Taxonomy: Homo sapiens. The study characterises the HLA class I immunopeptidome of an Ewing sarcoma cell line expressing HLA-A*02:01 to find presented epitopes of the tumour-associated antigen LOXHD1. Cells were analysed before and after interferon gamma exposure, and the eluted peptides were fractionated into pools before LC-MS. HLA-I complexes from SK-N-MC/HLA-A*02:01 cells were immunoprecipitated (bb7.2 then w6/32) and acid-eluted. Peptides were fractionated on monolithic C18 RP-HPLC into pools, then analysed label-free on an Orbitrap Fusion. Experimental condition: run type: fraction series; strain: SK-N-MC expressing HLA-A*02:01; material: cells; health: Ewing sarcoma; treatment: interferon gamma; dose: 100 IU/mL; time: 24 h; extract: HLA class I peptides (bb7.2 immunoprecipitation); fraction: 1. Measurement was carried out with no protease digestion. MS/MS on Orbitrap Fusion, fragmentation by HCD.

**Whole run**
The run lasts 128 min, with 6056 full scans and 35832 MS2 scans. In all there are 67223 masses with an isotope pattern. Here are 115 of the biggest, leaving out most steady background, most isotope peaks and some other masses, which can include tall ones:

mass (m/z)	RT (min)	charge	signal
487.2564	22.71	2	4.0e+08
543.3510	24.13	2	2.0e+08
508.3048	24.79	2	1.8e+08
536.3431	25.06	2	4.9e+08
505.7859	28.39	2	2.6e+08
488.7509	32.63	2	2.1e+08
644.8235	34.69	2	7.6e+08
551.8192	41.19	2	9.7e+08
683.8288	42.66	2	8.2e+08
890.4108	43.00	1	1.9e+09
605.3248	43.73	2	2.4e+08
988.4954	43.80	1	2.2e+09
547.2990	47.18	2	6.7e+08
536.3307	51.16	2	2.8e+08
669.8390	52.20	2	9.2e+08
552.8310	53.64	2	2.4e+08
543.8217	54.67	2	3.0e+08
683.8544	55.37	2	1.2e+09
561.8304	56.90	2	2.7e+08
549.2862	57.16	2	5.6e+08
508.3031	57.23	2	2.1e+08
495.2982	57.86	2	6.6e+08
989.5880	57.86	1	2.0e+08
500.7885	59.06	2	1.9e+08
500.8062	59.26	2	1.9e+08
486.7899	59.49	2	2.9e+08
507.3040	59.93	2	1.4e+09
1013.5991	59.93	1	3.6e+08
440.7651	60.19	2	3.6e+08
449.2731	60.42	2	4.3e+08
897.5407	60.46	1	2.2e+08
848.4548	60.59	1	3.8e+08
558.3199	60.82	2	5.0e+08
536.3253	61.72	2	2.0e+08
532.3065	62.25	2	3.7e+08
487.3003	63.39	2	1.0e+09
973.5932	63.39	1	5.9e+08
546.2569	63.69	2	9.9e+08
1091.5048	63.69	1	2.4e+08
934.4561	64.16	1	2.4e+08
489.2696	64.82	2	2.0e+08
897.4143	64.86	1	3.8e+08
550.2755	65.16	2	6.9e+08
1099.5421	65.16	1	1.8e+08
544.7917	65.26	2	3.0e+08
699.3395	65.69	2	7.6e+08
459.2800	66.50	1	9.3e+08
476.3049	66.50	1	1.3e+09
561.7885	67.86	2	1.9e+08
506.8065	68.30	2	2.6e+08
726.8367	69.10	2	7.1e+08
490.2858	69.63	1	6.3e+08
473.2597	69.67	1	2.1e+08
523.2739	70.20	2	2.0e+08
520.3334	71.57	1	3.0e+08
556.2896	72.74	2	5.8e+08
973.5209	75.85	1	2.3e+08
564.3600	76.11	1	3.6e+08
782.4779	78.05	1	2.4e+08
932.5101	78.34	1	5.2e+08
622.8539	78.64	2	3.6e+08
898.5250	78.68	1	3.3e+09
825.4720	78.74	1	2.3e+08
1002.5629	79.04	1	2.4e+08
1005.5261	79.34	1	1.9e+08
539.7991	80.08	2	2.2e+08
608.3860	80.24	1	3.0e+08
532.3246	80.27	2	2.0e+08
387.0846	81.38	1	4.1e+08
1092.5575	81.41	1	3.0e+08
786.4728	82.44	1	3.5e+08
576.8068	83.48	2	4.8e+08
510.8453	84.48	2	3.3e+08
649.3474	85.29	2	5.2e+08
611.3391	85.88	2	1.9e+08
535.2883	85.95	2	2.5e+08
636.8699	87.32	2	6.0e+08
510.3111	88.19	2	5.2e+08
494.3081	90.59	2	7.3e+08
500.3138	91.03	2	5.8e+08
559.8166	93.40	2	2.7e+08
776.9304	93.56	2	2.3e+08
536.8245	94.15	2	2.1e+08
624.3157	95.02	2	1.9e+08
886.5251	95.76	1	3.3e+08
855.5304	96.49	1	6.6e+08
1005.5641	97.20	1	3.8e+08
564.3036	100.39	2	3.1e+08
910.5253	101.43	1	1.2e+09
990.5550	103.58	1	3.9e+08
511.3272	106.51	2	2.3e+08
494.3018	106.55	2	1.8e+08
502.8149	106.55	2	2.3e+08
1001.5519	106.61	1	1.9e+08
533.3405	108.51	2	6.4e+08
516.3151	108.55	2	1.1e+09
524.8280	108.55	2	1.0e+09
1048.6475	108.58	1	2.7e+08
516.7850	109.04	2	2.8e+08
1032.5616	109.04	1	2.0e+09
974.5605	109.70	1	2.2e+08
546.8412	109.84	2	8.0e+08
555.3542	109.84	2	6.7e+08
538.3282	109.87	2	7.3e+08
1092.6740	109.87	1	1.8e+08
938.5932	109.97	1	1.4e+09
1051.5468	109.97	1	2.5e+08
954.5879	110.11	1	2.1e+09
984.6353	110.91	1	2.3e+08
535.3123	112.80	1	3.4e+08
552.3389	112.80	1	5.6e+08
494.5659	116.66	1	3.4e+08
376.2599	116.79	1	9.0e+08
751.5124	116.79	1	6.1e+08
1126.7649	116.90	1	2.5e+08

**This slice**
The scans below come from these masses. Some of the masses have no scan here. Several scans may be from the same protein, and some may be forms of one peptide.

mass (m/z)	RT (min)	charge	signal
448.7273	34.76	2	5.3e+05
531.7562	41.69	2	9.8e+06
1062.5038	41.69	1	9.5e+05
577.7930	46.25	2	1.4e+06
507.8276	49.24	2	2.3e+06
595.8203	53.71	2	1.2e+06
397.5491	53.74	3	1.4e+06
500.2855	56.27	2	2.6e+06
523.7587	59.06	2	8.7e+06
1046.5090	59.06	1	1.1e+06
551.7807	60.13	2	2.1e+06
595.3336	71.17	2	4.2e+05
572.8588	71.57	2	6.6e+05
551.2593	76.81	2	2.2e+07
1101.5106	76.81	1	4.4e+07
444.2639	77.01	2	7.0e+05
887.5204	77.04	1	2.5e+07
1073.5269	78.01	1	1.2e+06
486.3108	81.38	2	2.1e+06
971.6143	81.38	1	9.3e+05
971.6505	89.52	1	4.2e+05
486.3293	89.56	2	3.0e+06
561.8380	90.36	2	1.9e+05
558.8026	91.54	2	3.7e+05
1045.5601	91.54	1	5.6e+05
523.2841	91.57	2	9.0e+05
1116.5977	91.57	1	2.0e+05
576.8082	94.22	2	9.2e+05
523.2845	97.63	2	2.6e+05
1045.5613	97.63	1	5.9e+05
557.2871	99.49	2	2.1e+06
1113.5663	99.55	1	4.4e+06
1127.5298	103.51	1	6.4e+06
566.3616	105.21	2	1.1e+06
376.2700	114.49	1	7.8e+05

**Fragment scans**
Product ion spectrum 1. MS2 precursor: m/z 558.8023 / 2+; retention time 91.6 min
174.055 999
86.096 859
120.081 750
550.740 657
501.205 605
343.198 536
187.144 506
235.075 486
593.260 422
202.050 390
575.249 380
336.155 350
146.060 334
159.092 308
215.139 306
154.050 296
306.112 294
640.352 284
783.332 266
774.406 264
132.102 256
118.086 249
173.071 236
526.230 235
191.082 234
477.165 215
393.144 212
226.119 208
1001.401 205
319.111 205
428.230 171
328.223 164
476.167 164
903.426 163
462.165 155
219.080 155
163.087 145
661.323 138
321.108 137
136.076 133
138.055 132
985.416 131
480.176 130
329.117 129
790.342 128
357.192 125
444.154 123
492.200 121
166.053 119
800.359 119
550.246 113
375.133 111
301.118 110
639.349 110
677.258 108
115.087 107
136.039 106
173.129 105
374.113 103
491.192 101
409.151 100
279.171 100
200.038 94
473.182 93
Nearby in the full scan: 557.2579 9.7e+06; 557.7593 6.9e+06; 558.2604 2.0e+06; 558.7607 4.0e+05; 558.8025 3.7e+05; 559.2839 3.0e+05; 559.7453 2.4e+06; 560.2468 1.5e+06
Top hit: AM(ox)ISLEIPQV
Confidence in the match: probable, 90%
Fragment matches:
imm. L/I 86.096
y1 118.086
b2 219.080
y3 343.198
b6 661.323
b7 774.406

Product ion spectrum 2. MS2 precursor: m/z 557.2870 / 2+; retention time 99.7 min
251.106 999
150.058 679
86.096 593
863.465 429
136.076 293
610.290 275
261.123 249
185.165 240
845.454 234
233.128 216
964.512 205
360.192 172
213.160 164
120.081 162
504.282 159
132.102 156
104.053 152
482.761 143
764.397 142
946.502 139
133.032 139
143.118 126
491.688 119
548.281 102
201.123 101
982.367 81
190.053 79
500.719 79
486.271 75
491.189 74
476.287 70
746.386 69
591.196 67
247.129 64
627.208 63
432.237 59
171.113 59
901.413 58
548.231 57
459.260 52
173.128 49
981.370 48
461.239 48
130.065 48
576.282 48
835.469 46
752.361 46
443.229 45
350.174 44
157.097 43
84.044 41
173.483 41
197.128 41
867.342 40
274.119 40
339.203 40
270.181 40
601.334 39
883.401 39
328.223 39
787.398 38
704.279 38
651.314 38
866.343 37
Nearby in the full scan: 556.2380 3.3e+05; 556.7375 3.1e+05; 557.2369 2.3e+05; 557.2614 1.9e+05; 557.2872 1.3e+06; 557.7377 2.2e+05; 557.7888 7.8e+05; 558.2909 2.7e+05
Top hit: VLGSFPYVTM
Confidence in the match: confident, 99%
Fragment matches:
imm. L/I 86.096
imm. M 104.053
imm. F 120.081
imm. Y 136.076
int LG-28 143.118
y1 150.058
int LG 171.113
int VT-28 173.128
a2 185.165
int VT 201.123
b2 213.160
int PY-28 233.128
y2 251.106
int PY 261.123
b3 270.181
b4-18 339.203
y3 350.174
int PYV 360.192
int PYVT 461.239
a5 476.287
b5-18 486.271
b5 504.282
p-18^2 548.281
b6 601.334
y5 610.290
b7-18 746.386
b7 764.397
a8 835.469
b8-18 845.454
b8 863.465
y8-18 883.401
y8 901.413
b9-18 946.502
b9 964.512

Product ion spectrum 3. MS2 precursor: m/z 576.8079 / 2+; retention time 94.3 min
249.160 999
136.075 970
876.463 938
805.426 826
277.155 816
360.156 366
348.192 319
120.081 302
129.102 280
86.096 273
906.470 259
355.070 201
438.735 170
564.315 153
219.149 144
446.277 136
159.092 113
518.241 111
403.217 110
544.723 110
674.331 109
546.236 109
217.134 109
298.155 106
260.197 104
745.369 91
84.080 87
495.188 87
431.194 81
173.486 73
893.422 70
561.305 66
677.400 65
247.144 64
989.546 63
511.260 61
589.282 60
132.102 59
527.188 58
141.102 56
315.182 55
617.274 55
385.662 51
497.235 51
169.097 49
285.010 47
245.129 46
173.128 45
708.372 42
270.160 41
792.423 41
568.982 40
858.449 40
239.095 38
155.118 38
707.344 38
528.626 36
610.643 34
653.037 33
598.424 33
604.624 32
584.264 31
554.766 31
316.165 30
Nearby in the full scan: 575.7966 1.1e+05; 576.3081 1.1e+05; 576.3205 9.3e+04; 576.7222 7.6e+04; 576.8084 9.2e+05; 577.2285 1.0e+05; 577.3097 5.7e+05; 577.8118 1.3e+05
Top hit: YLAPFDWKI
Confidence in the match: confident, 99%
Fragment matches:
imm. K-17 84.080
imm. L/I 86.096
imm. F 120.081
y1 132.102
imm. Y 136.075
int AP-28 141.102
imm. W 159.092
int AP 169.097
int PF-28 217.134
int PF 245.129
a2 249.160
y2 260.197
b2 277.155
int WK 315.182
int APF 316.165
b3 348.192
int PFD 360.156
y6^2 403.217
int APFD 431.194
y7^2 438.735
y3 446.277
b8^2 511.260
int PFDW 546.236
y4 561.305
int PFDWK 674.331
b6 707.344
y5 708.372
y6 805.426
y7-18 858.449
y7 876.463
b7 893.422
y8 989.546

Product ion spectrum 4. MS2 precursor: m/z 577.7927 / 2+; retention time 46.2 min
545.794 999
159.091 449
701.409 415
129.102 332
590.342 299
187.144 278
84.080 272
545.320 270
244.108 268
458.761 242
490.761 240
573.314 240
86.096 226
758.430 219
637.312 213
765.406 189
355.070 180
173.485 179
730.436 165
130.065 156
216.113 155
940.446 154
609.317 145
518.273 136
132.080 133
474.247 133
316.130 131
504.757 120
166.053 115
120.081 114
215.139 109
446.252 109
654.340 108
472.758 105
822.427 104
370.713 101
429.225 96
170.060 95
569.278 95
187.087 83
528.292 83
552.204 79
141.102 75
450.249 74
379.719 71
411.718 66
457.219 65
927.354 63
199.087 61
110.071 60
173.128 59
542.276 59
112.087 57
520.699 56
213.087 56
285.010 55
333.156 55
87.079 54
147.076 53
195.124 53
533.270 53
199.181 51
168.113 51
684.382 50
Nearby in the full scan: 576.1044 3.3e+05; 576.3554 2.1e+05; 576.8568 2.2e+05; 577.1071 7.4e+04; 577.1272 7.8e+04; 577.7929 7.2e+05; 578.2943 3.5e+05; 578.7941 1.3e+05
Top hit: RM(ox)SFVKGWGA
Confidence in the match: confident, 99%
Fragment matches:
imm. K-17 84.080
imm. R-17 112.087
imm. F 120.081
y2 147.076
imm. W 159.091
y3 333.156
b7^2 411.718
b4-64 474.247
b8^2 504.757
y5 518.273
b9^2 533.270
p-64^2 545.794
p-17^2 569.278
b5-64 573.314
a5 609.317
b5 637.312
b6-64 701.409
b7-64 758.430
b6 765.406
b7 822.427

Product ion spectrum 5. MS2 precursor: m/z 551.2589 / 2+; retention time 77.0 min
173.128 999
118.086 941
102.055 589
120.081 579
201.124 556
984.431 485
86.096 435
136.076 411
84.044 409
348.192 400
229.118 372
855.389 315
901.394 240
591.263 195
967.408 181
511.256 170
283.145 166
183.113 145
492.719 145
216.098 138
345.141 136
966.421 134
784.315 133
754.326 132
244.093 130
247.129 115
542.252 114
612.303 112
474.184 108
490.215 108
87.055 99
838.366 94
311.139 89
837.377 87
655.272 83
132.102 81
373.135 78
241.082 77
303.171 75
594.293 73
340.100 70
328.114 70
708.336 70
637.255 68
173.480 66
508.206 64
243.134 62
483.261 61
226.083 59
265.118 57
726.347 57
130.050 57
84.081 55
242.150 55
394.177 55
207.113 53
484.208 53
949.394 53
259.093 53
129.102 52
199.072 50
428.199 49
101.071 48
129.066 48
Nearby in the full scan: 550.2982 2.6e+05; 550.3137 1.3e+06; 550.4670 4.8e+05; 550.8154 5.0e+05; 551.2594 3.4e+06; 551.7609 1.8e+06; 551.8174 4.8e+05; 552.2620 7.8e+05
Top hit: SLFYTNEEV
Confidence in the match: confident, 99%
Fragment matches:
imm. E-18 84.044
imm. L/I 86.096
imm. N 87.055
imm. E 102.055
y1 118.086
imm. F 120.081
imm. Y 136.076
a2 173.128
b2-18 183.113
b2 201.124
int TN 216.098
int NE-18 226.083
y2-18 229.118
int EE-18 241.082
int NE 244.093
y2 247.129
int EE 259.093
int YT 265.118
int FY-28 283.145
int FY 311.139
int TNE 345.141
b3 348.192
int NEE 373.135
int TNEE 474.184
a4 483.261
y4 490.215
int YTNE 508.206
b4 511.256
p-18^2 542.252
y5 591.263
b5-18 594.293
b5 612.303
b6-18 708.336
b6 726.347
y6 754.326
b7-18 837.377
b7-17 838.366
b7 855.389
y7 901.394
b8-18 966.421
b8-17 967.408
b8 984.431

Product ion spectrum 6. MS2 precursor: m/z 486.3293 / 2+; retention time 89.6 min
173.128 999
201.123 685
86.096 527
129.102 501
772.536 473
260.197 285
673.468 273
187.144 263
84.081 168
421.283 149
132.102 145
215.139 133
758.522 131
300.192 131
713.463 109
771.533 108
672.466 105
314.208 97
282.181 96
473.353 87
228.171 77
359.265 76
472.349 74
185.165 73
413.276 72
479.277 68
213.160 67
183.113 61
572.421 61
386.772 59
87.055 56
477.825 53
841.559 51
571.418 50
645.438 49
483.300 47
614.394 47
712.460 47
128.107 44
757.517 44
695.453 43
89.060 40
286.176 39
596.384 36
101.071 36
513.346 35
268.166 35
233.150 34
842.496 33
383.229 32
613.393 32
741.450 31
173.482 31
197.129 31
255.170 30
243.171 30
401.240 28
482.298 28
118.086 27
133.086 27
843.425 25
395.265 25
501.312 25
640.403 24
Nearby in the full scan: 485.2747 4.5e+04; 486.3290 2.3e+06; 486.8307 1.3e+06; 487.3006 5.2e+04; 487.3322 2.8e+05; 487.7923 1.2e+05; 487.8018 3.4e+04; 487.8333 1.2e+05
Top hit: SLVTVLVKL
Confidence in the match: confident, 99%
Fragment matches:
imm. K-17 84.081
imm. L/I 86.096
y1 132.102
a2 173.128
b2-18 183.113
int LV-28 185.165
b2 201.123
int LV 213.160
int VK 228.171
y2-17 243.171
y2 260.197
b3-18 282.181
b3 300.192
int LVT 314.208
y3 359.265
b4-18 383.229
b4 401.240
int LVTV 413.276
y4 472.349
b5-18 482.298
y5 571.418
b6 613.393
y6 672.466
b7 712.460
y7 771.533

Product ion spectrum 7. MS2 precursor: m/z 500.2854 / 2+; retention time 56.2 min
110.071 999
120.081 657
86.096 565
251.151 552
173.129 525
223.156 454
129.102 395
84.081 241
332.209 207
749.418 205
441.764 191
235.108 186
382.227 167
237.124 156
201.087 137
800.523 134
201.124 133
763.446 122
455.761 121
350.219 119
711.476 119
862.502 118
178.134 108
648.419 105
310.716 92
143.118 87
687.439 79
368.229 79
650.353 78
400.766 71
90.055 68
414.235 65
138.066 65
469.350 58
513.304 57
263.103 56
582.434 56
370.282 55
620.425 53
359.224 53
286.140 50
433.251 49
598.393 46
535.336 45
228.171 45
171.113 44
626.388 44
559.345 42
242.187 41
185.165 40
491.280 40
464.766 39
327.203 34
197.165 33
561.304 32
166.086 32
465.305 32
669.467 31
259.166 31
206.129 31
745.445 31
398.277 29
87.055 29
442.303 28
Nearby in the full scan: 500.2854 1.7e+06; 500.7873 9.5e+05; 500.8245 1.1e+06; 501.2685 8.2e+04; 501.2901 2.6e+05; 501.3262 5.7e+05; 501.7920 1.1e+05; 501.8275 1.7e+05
Top hit: HLVKGLDFA
Confidence in the match: confident, 99%
Fragment matches:
imm. K-17 84.081
imm. L/I 86.096
y1 90.055
imm. H 110.071
imm. F 120.081
int GL-28 143.118
int GL 171.113
a2 223.156
int VK 228.171
int DF-28 235.108
y2 237.124
b2 251.151
b5-18^2 259.166
int DF 263.103
int GLD 286.140
b3-18 332.209
b3 350.219
b7^2 382.227
int LVKG 398.277
int KGLD 414.235
b8^2 455.761
p-18^2 491.280
b5 535.336
a6 620.425
b6 648.419
y6 650.353
y7 749.418
b7 763.446
y8 862.502
Likely interfering peptide: SILKKVLEA/2 at m/z 500.82, with b2 201.124, b4 442.303, y5 559.345, b6 669.467, y6 687.439, y7 800.523

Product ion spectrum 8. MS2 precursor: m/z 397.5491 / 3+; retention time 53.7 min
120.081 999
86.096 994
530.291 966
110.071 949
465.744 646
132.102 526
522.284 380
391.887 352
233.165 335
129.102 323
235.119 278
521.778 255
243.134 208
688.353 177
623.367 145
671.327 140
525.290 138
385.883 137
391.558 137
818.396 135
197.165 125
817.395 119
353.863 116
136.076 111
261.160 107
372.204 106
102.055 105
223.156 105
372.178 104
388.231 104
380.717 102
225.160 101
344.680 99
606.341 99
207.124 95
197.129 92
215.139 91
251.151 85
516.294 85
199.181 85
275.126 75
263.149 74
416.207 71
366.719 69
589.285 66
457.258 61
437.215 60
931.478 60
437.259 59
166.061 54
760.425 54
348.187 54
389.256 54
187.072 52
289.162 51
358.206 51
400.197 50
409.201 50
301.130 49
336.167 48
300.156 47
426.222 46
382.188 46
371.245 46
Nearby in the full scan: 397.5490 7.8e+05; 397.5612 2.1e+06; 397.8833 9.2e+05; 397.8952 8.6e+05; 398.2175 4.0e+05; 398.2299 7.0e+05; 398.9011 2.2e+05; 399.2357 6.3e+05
Top hit: FLLEYHNRV
Confidence in the match: confident, 99%
Fragment matches:
imm. L/I 86.096
imm. E 102.055
imm. H 110.071
imm. F 120.081
imm. Y 136.076
int LE-28 215.139
a2 233.165
int LE 243.134
b2 261.160
y4^2 263.149
int YH 301.130
y5-17^2 336.167
y5^2 344.680
y3 388.231
y6-18^2 400.197
y6^2 409.201
y7^2 465.744
y8^2 522.284
y4 525.290
y5-17 671.327
y5 688.353
y6 817.395

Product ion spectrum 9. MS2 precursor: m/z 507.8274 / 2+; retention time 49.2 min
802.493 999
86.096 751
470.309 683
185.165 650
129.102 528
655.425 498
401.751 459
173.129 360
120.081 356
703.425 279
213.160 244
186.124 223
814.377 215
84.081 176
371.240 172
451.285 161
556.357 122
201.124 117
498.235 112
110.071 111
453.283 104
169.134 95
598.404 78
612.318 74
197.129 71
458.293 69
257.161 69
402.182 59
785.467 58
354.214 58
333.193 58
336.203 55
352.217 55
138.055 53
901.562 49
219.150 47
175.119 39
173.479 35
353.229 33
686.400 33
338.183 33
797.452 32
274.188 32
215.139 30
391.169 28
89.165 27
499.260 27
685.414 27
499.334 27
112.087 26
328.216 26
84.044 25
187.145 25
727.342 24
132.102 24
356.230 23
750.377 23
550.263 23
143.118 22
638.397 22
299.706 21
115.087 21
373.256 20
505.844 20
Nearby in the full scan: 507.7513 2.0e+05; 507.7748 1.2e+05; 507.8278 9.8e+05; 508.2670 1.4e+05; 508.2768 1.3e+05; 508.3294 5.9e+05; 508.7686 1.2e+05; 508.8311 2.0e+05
Top hit: LVFGKPVRV
Confidence in the match: confident, 99%
Fragment matches:
imm. K-17 84.081
imm. L/I 86.096
imm. R-17 112.087
imm. F 120.081
int PV-28 169.134
a2 185.165
int GK 186.124
int PV 197.129
b2 213.160
y2-17 257.161
y2 274.188
y5^2 299.706
y6^2 328.216
int FGK 333.193
int PVR 353.229
y3-17 356.230
b7^2 371.240
y3 373.256
y7^2 401.751
y8^2 451.285
y4-17 453.283
y4 470.309
y5 598.404
y6-17 638.397
y6 655.425
y7-17 785.467
y7 802.493
y8 901.562

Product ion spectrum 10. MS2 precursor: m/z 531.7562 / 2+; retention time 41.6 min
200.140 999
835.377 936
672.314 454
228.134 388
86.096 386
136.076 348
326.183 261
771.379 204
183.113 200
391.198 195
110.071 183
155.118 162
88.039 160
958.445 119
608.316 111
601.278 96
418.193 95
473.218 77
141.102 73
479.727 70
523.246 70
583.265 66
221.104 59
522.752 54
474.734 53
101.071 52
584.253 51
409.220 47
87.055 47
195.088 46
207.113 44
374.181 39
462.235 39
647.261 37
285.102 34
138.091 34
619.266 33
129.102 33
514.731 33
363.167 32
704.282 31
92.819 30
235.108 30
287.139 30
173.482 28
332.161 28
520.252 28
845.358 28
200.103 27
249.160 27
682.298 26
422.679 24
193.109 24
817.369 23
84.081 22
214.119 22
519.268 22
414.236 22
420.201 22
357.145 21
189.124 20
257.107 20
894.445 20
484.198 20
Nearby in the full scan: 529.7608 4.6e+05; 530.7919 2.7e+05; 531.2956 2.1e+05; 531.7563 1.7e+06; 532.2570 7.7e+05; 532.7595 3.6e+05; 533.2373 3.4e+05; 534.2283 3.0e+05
Top hit: NLYAQM(ox)HGL
Confidence in the match: confident, 99%
Fragment matches:
imm. L/I 86.096
a1 87.055
imm. Q 101.071
imm. H 110.071
imm. Y 136.076
y2 189.124
int HG 195.088
int AQ 200.103
a2 200.140
int YA-28 207.113
b2 228.134
int YA 235.108
int M(ox)H-28 257.107
int M(ox)H 285.102
y3 326.183
int YAQ 363.167
b3 391.198
y4-64 409.220
y7^2 418.193
b4 462.235
y4 473.218
y8^2 474.734
int AQM(ox)H 484.198
p-18^2 522.752
p-17^2 523.246
y5-17 584.253
y5 601.278
y6-64 608.316
y6 672.314
y7-64 771.379
y7 835.377

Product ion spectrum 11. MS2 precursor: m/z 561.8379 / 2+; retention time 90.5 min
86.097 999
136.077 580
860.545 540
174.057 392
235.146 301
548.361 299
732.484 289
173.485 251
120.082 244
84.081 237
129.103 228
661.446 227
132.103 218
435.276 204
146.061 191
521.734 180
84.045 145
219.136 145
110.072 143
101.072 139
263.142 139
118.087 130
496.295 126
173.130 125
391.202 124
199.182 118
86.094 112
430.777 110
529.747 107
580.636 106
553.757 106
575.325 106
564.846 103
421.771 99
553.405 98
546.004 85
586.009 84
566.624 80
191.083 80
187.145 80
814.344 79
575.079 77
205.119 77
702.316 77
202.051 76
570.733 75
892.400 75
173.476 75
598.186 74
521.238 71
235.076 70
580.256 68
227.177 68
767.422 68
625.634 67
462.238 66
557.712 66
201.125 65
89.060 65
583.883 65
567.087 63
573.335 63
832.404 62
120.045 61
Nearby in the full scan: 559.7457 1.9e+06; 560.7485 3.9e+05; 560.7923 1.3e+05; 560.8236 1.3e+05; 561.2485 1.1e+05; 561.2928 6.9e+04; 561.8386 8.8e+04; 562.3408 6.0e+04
Top hit: YVQALIFRL
Confidence in the match: confident, 99%
Fragment matches:
imm. Q-17 84.045
imm. L/I 86.097
imm. Q 101.072
imm. F 120.082
y1 132.103
imm. Y 136.077
int LI-28 199.182
int LI 227.177
a2 235.146
b2 263.142
b3 391.202
y7^2 430.777
y3 435.276
b4 462.238
b8^2 496.295
y4 548.361
b5 575.325
y5 661.446
y6 732.484
y7 860.545

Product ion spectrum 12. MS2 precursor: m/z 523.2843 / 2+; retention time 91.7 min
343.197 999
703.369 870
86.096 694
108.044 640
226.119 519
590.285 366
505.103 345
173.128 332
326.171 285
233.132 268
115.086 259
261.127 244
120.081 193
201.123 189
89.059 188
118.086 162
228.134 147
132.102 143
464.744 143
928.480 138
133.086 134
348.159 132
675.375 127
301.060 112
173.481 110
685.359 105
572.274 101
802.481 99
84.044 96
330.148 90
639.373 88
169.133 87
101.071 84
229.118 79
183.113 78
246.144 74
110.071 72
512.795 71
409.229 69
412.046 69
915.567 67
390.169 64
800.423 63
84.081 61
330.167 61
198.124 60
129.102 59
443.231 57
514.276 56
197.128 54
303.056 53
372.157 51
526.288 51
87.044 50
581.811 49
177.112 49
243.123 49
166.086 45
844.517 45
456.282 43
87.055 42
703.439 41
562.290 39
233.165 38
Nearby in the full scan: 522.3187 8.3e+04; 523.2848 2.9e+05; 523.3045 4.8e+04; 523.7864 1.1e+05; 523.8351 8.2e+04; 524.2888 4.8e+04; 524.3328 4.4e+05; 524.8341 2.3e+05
Relative to scan 1, this peptide measures about 71.04 Da lighter. The peaks in common include that scan's y1 and y3. Moved by the same mass: that scan's b6 to 590.285 (b5 here), b7 to 703.369 (b6 here).
Top hit: M(ox)ISLEIPQV
Confidence in the match: confident, 99%
Fragment matches:
imm. E-18 84.044
imm. L/I 86.096
imm. Q 101.071
y1 118.086
int IS-28 173.128
int IS-18 183.113
b2-64 197.128
int PQ-28 198.124
int IS 201.123
int PQ 226.119
y2-18 228.134
y2-17 229.118
a2 233.132
y2 246.144
b2 261.127
y3-17 326.171
b3-18 330.148
int SLE 330.167
y3 343.197
b3 348.159
b4-18 443.231
y4 456.282
p-18^2 514.276
b5-64 526.288
a5 562.290
b5-18 572.274
b5 590.285
b6-64 639.373
a6 675.375
b6-18 685.359
b6 703.369
b7 800.423
b8 928.480

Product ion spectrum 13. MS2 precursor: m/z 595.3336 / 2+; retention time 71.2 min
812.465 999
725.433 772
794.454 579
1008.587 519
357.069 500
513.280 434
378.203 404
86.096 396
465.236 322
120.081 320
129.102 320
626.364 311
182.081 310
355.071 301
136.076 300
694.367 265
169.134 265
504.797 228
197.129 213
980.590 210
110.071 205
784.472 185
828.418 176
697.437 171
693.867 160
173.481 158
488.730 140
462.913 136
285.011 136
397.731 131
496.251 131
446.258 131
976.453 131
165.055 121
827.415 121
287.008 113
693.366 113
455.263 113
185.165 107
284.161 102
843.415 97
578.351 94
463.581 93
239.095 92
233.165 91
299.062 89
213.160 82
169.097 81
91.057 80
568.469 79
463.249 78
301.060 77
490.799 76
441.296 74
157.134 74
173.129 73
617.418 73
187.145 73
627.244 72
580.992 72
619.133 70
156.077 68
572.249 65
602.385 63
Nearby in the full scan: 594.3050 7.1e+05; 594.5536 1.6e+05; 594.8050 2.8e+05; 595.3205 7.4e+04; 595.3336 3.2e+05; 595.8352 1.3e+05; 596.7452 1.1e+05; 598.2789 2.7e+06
Top hit: RLQDLVSPVY
Confidence in the match: confident, 99%
Fragment matches:
imm. L/I 86.096
imm. Y 136.076
int PV-28 169.134
y1 182.081
int LV-28 185.165
int PV 197.129
int LV 213.160
int VSP 284.161
y3 378.203
b7-18^2 397.731
b8-18^2 446.258
b8^2 455.263
y4 465.236
b4-17 496.251
b9^2 504.797
b4 513.280
b5 626.364
a6 697.437
b6 725.433
a7 784.472
b7-18 794.454
b7 812.465
a9 980.590
b9 1008.587

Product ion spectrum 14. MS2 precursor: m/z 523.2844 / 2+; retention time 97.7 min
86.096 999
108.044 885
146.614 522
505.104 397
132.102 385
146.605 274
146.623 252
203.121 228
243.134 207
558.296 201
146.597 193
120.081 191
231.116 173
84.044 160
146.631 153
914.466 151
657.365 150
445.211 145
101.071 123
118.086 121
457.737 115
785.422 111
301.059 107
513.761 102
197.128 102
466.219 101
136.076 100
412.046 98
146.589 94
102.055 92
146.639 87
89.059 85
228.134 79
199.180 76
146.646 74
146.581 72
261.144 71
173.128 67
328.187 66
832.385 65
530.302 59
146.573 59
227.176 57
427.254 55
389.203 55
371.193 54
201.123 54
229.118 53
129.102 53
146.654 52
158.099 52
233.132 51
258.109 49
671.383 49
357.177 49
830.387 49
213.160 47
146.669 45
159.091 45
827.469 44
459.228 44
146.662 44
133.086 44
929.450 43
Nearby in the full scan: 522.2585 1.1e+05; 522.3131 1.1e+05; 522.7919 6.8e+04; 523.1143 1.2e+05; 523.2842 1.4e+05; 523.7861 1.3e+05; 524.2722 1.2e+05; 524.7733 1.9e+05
Top hit: MVVDIVQEL
Confidence in the match: confident, 99%
Fragment matches:
imm. E-18 84.044
imm. L/I 86.096
imm. Q 101.071
imm. E 102.055
y1 132.102
a2 203.121
b2 231.116
y2-18 243.134
y2 261.144
int VDI 328.187
int VQE 357.177
y3-18 371.193
y3 389.203
int VVDI 427.254
b4 445.211
a5 530.302
b5 558.296
b6 657.365
b7 785.422
b8 914.466

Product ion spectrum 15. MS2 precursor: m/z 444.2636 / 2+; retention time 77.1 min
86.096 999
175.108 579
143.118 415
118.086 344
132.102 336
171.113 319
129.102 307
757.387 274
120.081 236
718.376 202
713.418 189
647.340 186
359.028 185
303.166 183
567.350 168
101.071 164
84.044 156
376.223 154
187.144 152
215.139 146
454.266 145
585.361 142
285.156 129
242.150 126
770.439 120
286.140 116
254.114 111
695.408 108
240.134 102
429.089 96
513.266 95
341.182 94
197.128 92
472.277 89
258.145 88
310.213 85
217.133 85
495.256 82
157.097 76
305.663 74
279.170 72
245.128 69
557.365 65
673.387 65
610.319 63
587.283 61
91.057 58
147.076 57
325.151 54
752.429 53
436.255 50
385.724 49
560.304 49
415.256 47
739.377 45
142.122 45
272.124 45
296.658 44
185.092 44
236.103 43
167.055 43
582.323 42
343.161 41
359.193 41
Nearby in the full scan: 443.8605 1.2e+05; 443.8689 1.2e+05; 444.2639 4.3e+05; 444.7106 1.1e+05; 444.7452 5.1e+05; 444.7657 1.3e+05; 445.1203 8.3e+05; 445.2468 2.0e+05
Top hit: LTLSGIQGV
Confidence in the match: confident, 99%
Fragment matches:
imm. Q-17 84.044
imm. L/I 86.096
imm. Q 101.071
y1 118.086
y2-18 157.097
y2 175.108
a2 187.144
b2-18 197.128
b2 215.139
int LSG-18 240.134
int LSG 258.145
y3-18 285.156
y3-17 286.140
y3 303.166
b3-18 310.213
int TLSG 359.193
b4 415.256
b5-18 454.266
b5 472.277
a6 557.365
y6 560.304
b6-18 567.350
b6 585.361
y7 673.387
b7-18 695.408
b7 713.418
b8-18 752.429
b8 770.439
Likely interfering peptide: AVAPSSPFL/2 at m/z 444.75, with y1 132.102, b2 171.113, b3 242.150, y2 279.170, y3 376.223, b6 513.266, b7 610.319, y6 647.340, y7 718.376, b8 757.387

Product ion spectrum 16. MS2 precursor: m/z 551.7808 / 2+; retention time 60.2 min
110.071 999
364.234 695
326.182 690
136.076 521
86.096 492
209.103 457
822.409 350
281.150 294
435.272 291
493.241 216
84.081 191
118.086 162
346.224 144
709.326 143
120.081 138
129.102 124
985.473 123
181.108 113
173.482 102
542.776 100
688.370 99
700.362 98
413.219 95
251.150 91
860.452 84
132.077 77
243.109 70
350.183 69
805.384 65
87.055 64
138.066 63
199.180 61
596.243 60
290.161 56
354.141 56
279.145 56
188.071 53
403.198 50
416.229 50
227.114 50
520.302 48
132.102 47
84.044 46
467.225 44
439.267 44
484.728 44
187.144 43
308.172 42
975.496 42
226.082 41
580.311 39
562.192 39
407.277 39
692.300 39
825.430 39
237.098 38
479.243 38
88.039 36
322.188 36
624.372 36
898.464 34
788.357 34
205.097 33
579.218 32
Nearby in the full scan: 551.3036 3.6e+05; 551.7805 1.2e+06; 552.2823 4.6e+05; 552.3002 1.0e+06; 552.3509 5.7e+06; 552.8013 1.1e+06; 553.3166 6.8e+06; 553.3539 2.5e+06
Top hit: NQDTHLLYV
Confidence in the match: probable, 90%
Fragment matches:
imm. Q-17 84.044
imm. L/I 86.096
a1 87.055
imm. D 88.039
imm. H 110.071
y1 118.086
imm. Y 136.076
b2-17 226.082
b2 243.109
int HL 251.150
y2 281.150
int DTH 354.141
int HLL 364.234
b7-17^2 403.198
int DTHL 467.225
b8-17^2 484.728
b8^2 493.241
p-18^2 542.776
b5-17 579.218
b5 596.243
b6-17 692.300
b6 709.326
b7-17 805.384
b7 822.409
y7 860.452
b8 985.473

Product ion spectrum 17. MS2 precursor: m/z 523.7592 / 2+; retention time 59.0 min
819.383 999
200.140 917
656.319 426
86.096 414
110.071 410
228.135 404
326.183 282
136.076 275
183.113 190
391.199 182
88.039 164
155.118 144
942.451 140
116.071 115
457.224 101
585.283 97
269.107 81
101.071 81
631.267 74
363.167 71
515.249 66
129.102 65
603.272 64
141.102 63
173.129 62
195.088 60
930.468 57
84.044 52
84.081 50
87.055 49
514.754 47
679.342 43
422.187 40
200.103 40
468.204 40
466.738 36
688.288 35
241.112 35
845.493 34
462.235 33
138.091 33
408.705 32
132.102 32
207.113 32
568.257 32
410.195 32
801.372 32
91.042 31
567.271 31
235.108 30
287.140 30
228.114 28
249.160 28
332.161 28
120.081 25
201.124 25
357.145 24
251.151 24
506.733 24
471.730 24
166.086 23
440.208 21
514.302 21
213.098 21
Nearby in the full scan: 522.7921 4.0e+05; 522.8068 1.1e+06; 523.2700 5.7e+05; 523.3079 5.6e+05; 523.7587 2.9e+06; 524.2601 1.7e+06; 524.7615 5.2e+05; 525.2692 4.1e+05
Against scan 10, the neutral mass is about 15.99 Da lighter. Recurring here: scan 10's b2, b3, b4 and y3. Moved by the same mass, divided by the ion's charge: that scan's y4 to 457.224, y5 to 585.283, y6 to 656.319, y7 to 819.383, y7^2 to 410.195.
Top hit: NLYAQMHGL
Confidence in the match: confident, 99%
Fragment matches:
imm. Q-17 84.044
imm. L/I 86.096
a1 87.055
imm. Q 101.071
imm. H 110.071
y1 132.102
imm. Y 136.076
int HG 195.088
int AQ 200.103
a2 200.140
int YA-28 207.113
b2 228.135
int YA 235.108
int MH-28 241.112
int MH 269.107
y3 326.183
int YAQ 363.167
b3 391.199
y7^2 410.195
y4 457.224
b4 462.235
y8^2 466.738
int AQMH 468.204
p-18^2 514.754
p-17^2 515.249
y5-17 568.257
y5 585.283
y6 656.319
y7 819.383

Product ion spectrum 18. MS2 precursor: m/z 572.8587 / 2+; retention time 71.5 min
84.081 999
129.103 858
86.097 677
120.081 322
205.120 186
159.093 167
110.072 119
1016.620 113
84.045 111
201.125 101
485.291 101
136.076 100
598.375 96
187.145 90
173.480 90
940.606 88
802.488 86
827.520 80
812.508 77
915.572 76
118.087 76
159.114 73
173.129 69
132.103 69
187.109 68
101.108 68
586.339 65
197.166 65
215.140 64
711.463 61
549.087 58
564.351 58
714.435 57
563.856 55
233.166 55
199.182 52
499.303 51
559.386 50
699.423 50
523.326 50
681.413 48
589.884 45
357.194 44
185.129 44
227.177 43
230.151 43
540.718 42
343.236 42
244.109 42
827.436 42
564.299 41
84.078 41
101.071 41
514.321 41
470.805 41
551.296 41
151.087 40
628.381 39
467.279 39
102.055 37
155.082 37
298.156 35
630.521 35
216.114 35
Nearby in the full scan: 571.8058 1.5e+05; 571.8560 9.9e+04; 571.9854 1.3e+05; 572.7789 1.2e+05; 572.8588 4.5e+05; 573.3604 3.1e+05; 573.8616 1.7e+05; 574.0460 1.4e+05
Top hit: KTIGWKLLSV
Confidence in the match: confident, 99%
Fragment matches:
imm. K-17 84.081
imm. L/I 86.097
a1 101.108
y1 118.087
imm. W 159.093
y2-18 187.109
y2 205.120
b2 230.151
b3 343.236
int IGW 357.194
b8^2 470.805
int IGWK 485.291
b9^2 514.321
y5 559.386
p-18^2 563.856
p-17^2 564.351
b5 586.339
b6 714.435
y7 802.488
b7 827.520
y8 915.572
b8 940.606
y9 1016.620

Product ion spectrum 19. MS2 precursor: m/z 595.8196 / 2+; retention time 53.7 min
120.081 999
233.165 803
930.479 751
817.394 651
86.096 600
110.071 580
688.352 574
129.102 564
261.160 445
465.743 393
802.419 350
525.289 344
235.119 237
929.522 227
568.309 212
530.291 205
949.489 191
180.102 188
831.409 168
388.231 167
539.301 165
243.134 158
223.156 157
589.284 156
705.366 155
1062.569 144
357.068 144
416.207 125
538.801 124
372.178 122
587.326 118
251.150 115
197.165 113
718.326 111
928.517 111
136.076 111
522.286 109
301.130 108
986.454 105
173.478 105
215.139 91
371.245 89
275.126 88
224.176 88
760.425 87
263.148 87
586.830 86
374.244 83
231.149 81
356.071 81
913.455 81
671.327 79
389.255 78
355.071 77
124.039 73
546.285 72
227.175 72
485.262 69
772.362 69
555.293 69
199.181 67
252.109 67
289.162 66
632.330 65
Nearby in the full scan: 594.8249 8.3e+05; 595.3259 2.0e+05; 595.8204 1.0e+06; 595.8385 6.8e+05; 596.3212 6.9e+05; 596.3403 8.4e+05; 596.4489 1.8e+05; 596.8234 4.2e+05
Same neutral mass as scan 8, in a different charge state and at about the same time. Recurring here: scan 8's b2, y3, y4, y4^2, y5, y6, y7^2 and y8^2.
Top hit: FLLEYHNRV
Confidence in the match: confident, 99%
Fragment matches:
imm. L/I 86.096
imm. H 110.071
imm. F 120.081
imm. Y 136.076
int LL-28 199.181
int LE-28 215.139
int LL 227.175
a2 233.165
int LE 243.134
int HN 252.109
b2 261.160
y4^2 263.148
int YH 301.130
b3 374.244
y3 388.231
y7^2 465.743
y8^2 522.286
y4 525.289
y5-17 671.327
y5 688.352
y6 817.394
y7-17 913.455
y7 930.479
Likely interfering peptide: KLFPHHIGEL/2 at m/z 595.84, with b3 389.255, y5 568.309, y6 705.366, b6 760.425, y7 802.419, y8 949.489, y9 1062.569

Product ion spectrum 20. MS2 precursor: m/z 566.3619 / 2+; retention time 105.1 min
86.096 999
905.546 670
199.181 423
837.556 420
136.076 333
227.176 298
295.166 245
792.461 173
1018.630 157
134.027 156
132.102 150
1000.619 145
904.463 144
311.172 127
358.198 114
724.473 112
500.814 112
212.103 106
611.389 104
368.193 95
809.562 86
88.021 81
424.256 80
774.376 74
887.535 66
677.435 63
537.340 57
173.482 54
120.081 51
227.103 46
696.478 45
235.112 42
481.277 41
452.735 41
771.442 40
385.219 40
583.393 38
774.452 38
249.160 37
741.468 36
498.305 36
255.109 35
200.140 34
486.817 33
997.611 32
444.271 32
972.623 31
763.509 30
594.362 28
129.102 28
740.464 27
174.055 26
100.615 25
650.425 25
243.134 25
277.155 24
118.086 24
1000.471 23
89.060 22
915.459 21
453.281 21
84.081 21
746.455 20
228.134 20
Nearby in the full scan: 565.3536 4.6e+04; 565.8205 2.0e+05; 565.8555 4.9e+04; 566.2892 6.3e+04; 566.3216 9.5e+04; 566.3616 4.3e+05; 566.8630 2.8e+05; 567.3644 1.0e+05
Top hit: ILLDRLLYL
Confidence in the match: confident, 99%
Fragment matches:
imm. L/I 86.096
y1 132.102
imm. Y 136.076
a2 199.181
b2 227.176
y2-18 277.155
y2 295.166
int LDR 385.219
y7-18^2 444.271
y7^2 453.281
int LLDR 498.305
b8^2 500.814
a5 583.393
b5-17 594.362
b5 611.389
y5 677.435
a6 696.478
b6 724.473
y6-18 774.452
y6 792.461
a7 809.562
b7 837.556
y7-18 887.535
y7 905.546
a8 972.623
b8 1000.619
y8 1018.630

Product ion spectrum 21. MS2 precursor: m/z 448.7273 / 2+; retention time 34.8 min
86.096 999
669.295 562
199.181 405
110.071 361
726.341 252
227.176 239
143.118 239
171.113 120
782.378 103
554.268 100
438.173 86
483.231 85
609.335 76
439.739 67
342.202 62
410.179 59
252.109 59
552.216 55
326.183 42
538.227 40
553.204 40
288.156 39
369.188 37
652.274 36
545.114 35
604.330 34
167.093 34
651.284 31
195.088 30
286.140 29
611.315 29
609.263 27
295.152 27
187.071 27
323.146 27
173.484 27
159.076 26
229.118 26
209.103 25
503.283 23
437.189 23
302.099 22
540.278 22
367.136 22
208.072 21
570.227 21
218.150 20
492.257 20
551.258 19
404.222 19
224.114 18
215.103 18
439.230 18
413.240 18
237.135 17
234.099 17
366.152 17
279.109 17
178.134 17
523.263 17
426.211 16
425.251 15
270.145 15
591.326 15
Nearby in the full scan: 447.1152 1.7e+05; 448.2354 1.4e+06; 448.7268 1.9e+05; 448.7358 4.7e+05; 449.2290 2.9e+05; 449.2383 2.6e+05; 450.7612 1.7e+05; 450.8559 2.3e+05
Top hit: AVDADVHAV
Confidence in the match: probable, 95%
Fragment matches:
imm. H 110.071
a2 143.118
b2 171.113
b3 286.140
int DAD 302.099
y3 326.183
y4 425.251
y5 540.278
y6 611.315
y7 726.341
Likely interfering peptide: ILDAGGHNV/2 at m/z 448.24, with b2 227.176, b3 342.202, y3 369.188, b4 413.240, y4 426.211, y5 483.231, y6 554.268, y7 669.295, y8 782.378

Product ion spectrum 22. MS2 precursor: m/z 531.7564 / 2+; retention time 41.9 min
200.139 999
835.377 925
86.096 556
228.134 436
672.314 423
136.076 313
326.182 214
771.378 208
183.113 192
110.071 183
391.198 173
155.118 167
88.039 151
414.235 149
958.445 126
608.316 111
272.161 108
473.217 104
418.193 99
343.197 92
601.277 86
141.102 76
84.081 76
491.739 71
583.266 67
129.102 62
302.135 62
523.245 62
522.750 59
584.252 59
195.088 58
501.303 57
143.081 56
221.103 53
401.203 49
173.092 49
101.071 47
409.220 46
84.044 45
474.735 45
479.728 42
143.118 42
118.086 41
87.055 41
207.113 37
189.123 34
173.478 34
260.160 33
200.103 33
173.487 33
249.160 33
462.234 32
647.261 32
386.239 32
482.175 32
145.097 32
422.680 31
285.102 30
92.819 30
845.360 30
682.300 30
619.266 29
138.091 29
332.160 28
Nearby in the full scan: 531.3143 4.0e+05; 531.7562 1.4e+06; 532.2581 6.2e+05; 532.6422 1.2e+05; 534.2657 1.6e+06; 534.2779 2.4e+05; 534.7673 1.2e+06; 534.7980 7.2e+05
Same precursor as scan 10 and at about the same time. Recurring here: that scan's y2, y3, y4, y5, y6, y7, y7^2 and y8^2.
Top hit: NLYAQM(ox)HGL
Confidence in the match: confident, 99%
Fragment matches:
imm. Q-17 84.044
imm. L/I 86.096
a1 87.055
imm. Q 101.071
imm. H 110.071
imm. Y 136.076
y2 189.123
int HG 195.088
int AQ 200.103
a2 200.139
b2 228.134
int M(ox)H 285.102
y3 326.182
b3 391.198
y4-64 409.220
y7^2 418.193
b4 462.234
y4 473.217
y8^2 474.735
p-18^2 522.750
p-17^2 523.245
y5-17 584.252
y5 601.277
y6-64 608.316
y6 672.314
y7-64 771.378
y7 835.377

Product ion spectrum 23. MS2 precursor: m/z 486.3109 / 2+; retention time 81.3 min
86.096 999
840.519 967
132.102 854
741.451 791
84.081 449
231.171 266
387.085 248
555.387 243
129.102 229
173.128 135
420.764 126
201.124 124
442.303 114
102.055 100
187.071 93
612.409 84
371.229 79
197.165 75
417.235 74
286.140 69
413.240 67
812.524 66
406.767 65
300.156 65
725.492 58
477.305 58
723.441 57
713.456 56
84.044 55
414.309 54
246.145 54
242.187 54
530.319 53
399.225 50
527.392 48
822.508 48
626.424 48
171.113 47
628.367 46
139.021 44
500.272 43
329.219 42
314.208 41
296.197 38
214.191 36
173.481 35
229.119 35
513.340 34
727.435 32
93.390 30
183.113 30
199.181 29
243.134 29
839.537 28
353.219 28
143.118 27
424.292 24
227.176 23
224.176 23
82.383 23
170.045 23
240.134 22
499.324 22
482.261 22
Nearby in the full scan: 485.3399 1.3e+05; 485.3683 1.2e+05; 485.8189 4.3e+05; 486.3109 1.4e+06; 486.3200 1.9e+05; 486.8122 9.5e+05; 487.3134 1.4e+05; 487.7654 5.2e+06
Top hit: KLSIIGEVL
Confidence in the match: confident, 99%
Fragment matches:
imm. E-18 84.044
imm. K-17 84.081
imm. L/I 86.096
imm. E 102.055
y1 132.102
int IG-28 143.118
int IG 171.113
int LS-28 173.128
int LS-18 183.113
int GE 187.071
int II-28 199.181
int LS 201.124
a2 214.191
b2-18 224.176
int II 227.176
int EV 229.119
y2 231.171
b2 242.187
int GEV 286.140
int LSI-18 296.197
int IGE 300.156
int LSI 314.208
b3 329.219
b7^2 371.229
y4-18 399.225
int IIGE 413.240
a4 414.309
y4 417.235
b8^2 420.764
b4-18 424.292
b4 442.303
p-18^2 477.305
a5 527.392
y5 530.319
b5 555.387
b6 612.409
a7 713.456
b7-18 723.441
b7 741.451
a8 812.524
b8-18 822.508
b8 840.519

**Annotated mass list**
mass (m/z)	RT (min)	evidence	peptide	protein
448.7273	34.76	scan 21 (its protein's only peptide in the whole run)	AVDADVHAV	MMUT (rests on one peptide)
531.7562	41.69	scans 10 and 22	NLYAQM(ox)HGL	UBA7
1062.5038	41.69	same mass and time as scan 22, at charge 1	NLYAQM(ox)HGL	UBA7
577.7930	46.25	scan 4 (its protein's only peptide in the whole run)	RM(ox)SFVKGWGA	SMAD5 (or a close relative) (rests on one peptide)
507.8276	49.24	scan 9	LVFGKPVRV	MATR3
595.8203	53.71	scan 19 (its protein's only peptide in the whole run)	FLLEYHNRV	SNX6 (rests on one peptide)
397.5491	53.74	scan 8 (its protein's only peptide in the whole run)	FLLEYHNRV	SNX6 (rests on one peptide)
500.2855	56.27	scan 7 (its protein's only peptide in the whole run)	HLVKGLDFA	IK (rests on one peptide)
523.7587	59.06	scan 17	NLYAQMHGL	UBA7
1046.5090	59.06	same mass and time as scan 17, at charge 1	NLYAQMHGL	UBA7
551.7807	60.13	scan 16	NQDTHLLYV	UBA7
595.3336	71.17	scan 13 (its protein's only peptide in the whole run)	RLQDLVSPVY	EARS2 (rests on one peptide)
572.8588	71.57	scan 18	KTIGWKLLSV	MFN1
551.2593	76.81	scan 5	SLFYTNEEV	MATR3
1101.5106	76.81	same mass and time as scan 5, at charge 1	SLFYTNEEV	MATR3
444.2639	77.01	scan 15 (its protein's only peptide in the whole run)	LTLSGIQGV	CXCL10 (rests on one peptide)
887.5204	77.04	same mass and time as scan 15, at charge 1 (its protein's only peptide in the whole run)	LTLSGIQGV	CXCL10 (rests on one peptide)
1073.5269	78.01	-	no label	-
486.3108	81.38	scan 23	KLSIIGEVL	MFN1
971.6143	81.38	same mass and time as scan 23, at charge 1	KLSIIGEVL	MFN1
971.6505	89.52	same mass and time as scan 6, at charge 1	SLVTVLVKL	SEC63
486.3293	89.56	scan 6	SLVTVLVKL	SEC63
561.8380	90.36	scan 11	YVQALIFRL	BBS4
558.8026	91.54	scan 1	AM(ox)ISLEIPQV	GPN3
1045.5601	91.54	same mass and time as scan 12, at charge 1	M(ox)ISLEIPQV	GPN3
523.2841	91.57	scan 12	M(ox)ISLEIPQV	GPN3
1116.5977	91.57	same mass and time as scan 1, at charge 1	AM(ox)ISLEIPQV	GPN3
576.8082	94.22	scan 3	YLAPFDWKI	BBS4
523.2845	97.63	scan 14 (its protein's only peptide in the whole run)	MVVDIVQEL	PDXK (rests on one peptide)
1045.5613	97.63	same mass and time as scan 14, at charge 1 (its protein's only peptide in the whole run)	MVVDIVQEL	PDXK (rests on one peptide)
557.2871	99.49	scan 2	VLGSFPYVTM	SEC63
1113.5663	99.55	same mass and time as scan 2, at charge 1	VLGSFPYVTM	SEC63
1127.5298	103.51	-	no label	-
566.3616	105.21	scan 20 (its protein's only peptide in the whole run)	ILLDRLLYL	METTL25B (rests on one peptide)
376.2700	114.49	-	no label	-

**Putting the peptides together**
- Scans 1 and 12: 2 peptides of GPN-loop GTPase 3 (GPN3, Q9UHW5). These scans cover residues 161-170 of its 284 residues.
- Scans 2 and 6: 2 peptides of Translocation protein SEC63 homolog (SEC63, Q9UGP8). These scans cover residues 438-447 and 466-474 of its 760 residues.
- Scans 3 and 11: 2 peptides of BBSome complex member BBS4 (BBS4, Q96RK4). These scans cover residues 71-79 and 298-306 of its 519 residues.
- Scans 5 and 9: 2 peptides of Matrin-3 (MATR3, P43243). These scans cover residues 460-468 and 807-815 of its 847 residues.
- Scans 10, 16, 17 and 22: 2 peptides of Ubiquitin-like modifier-activating enzyme 7 (UBA7, P41226). These scans cover residues 720-728 and 733-741 of its 1012 residues.
- Scans 18 and 23: 2 peptides of Mitofusin-1 (MFN1, Q8IWA4). These scans cover residues 63-71 and 608-617 of its 741 residues.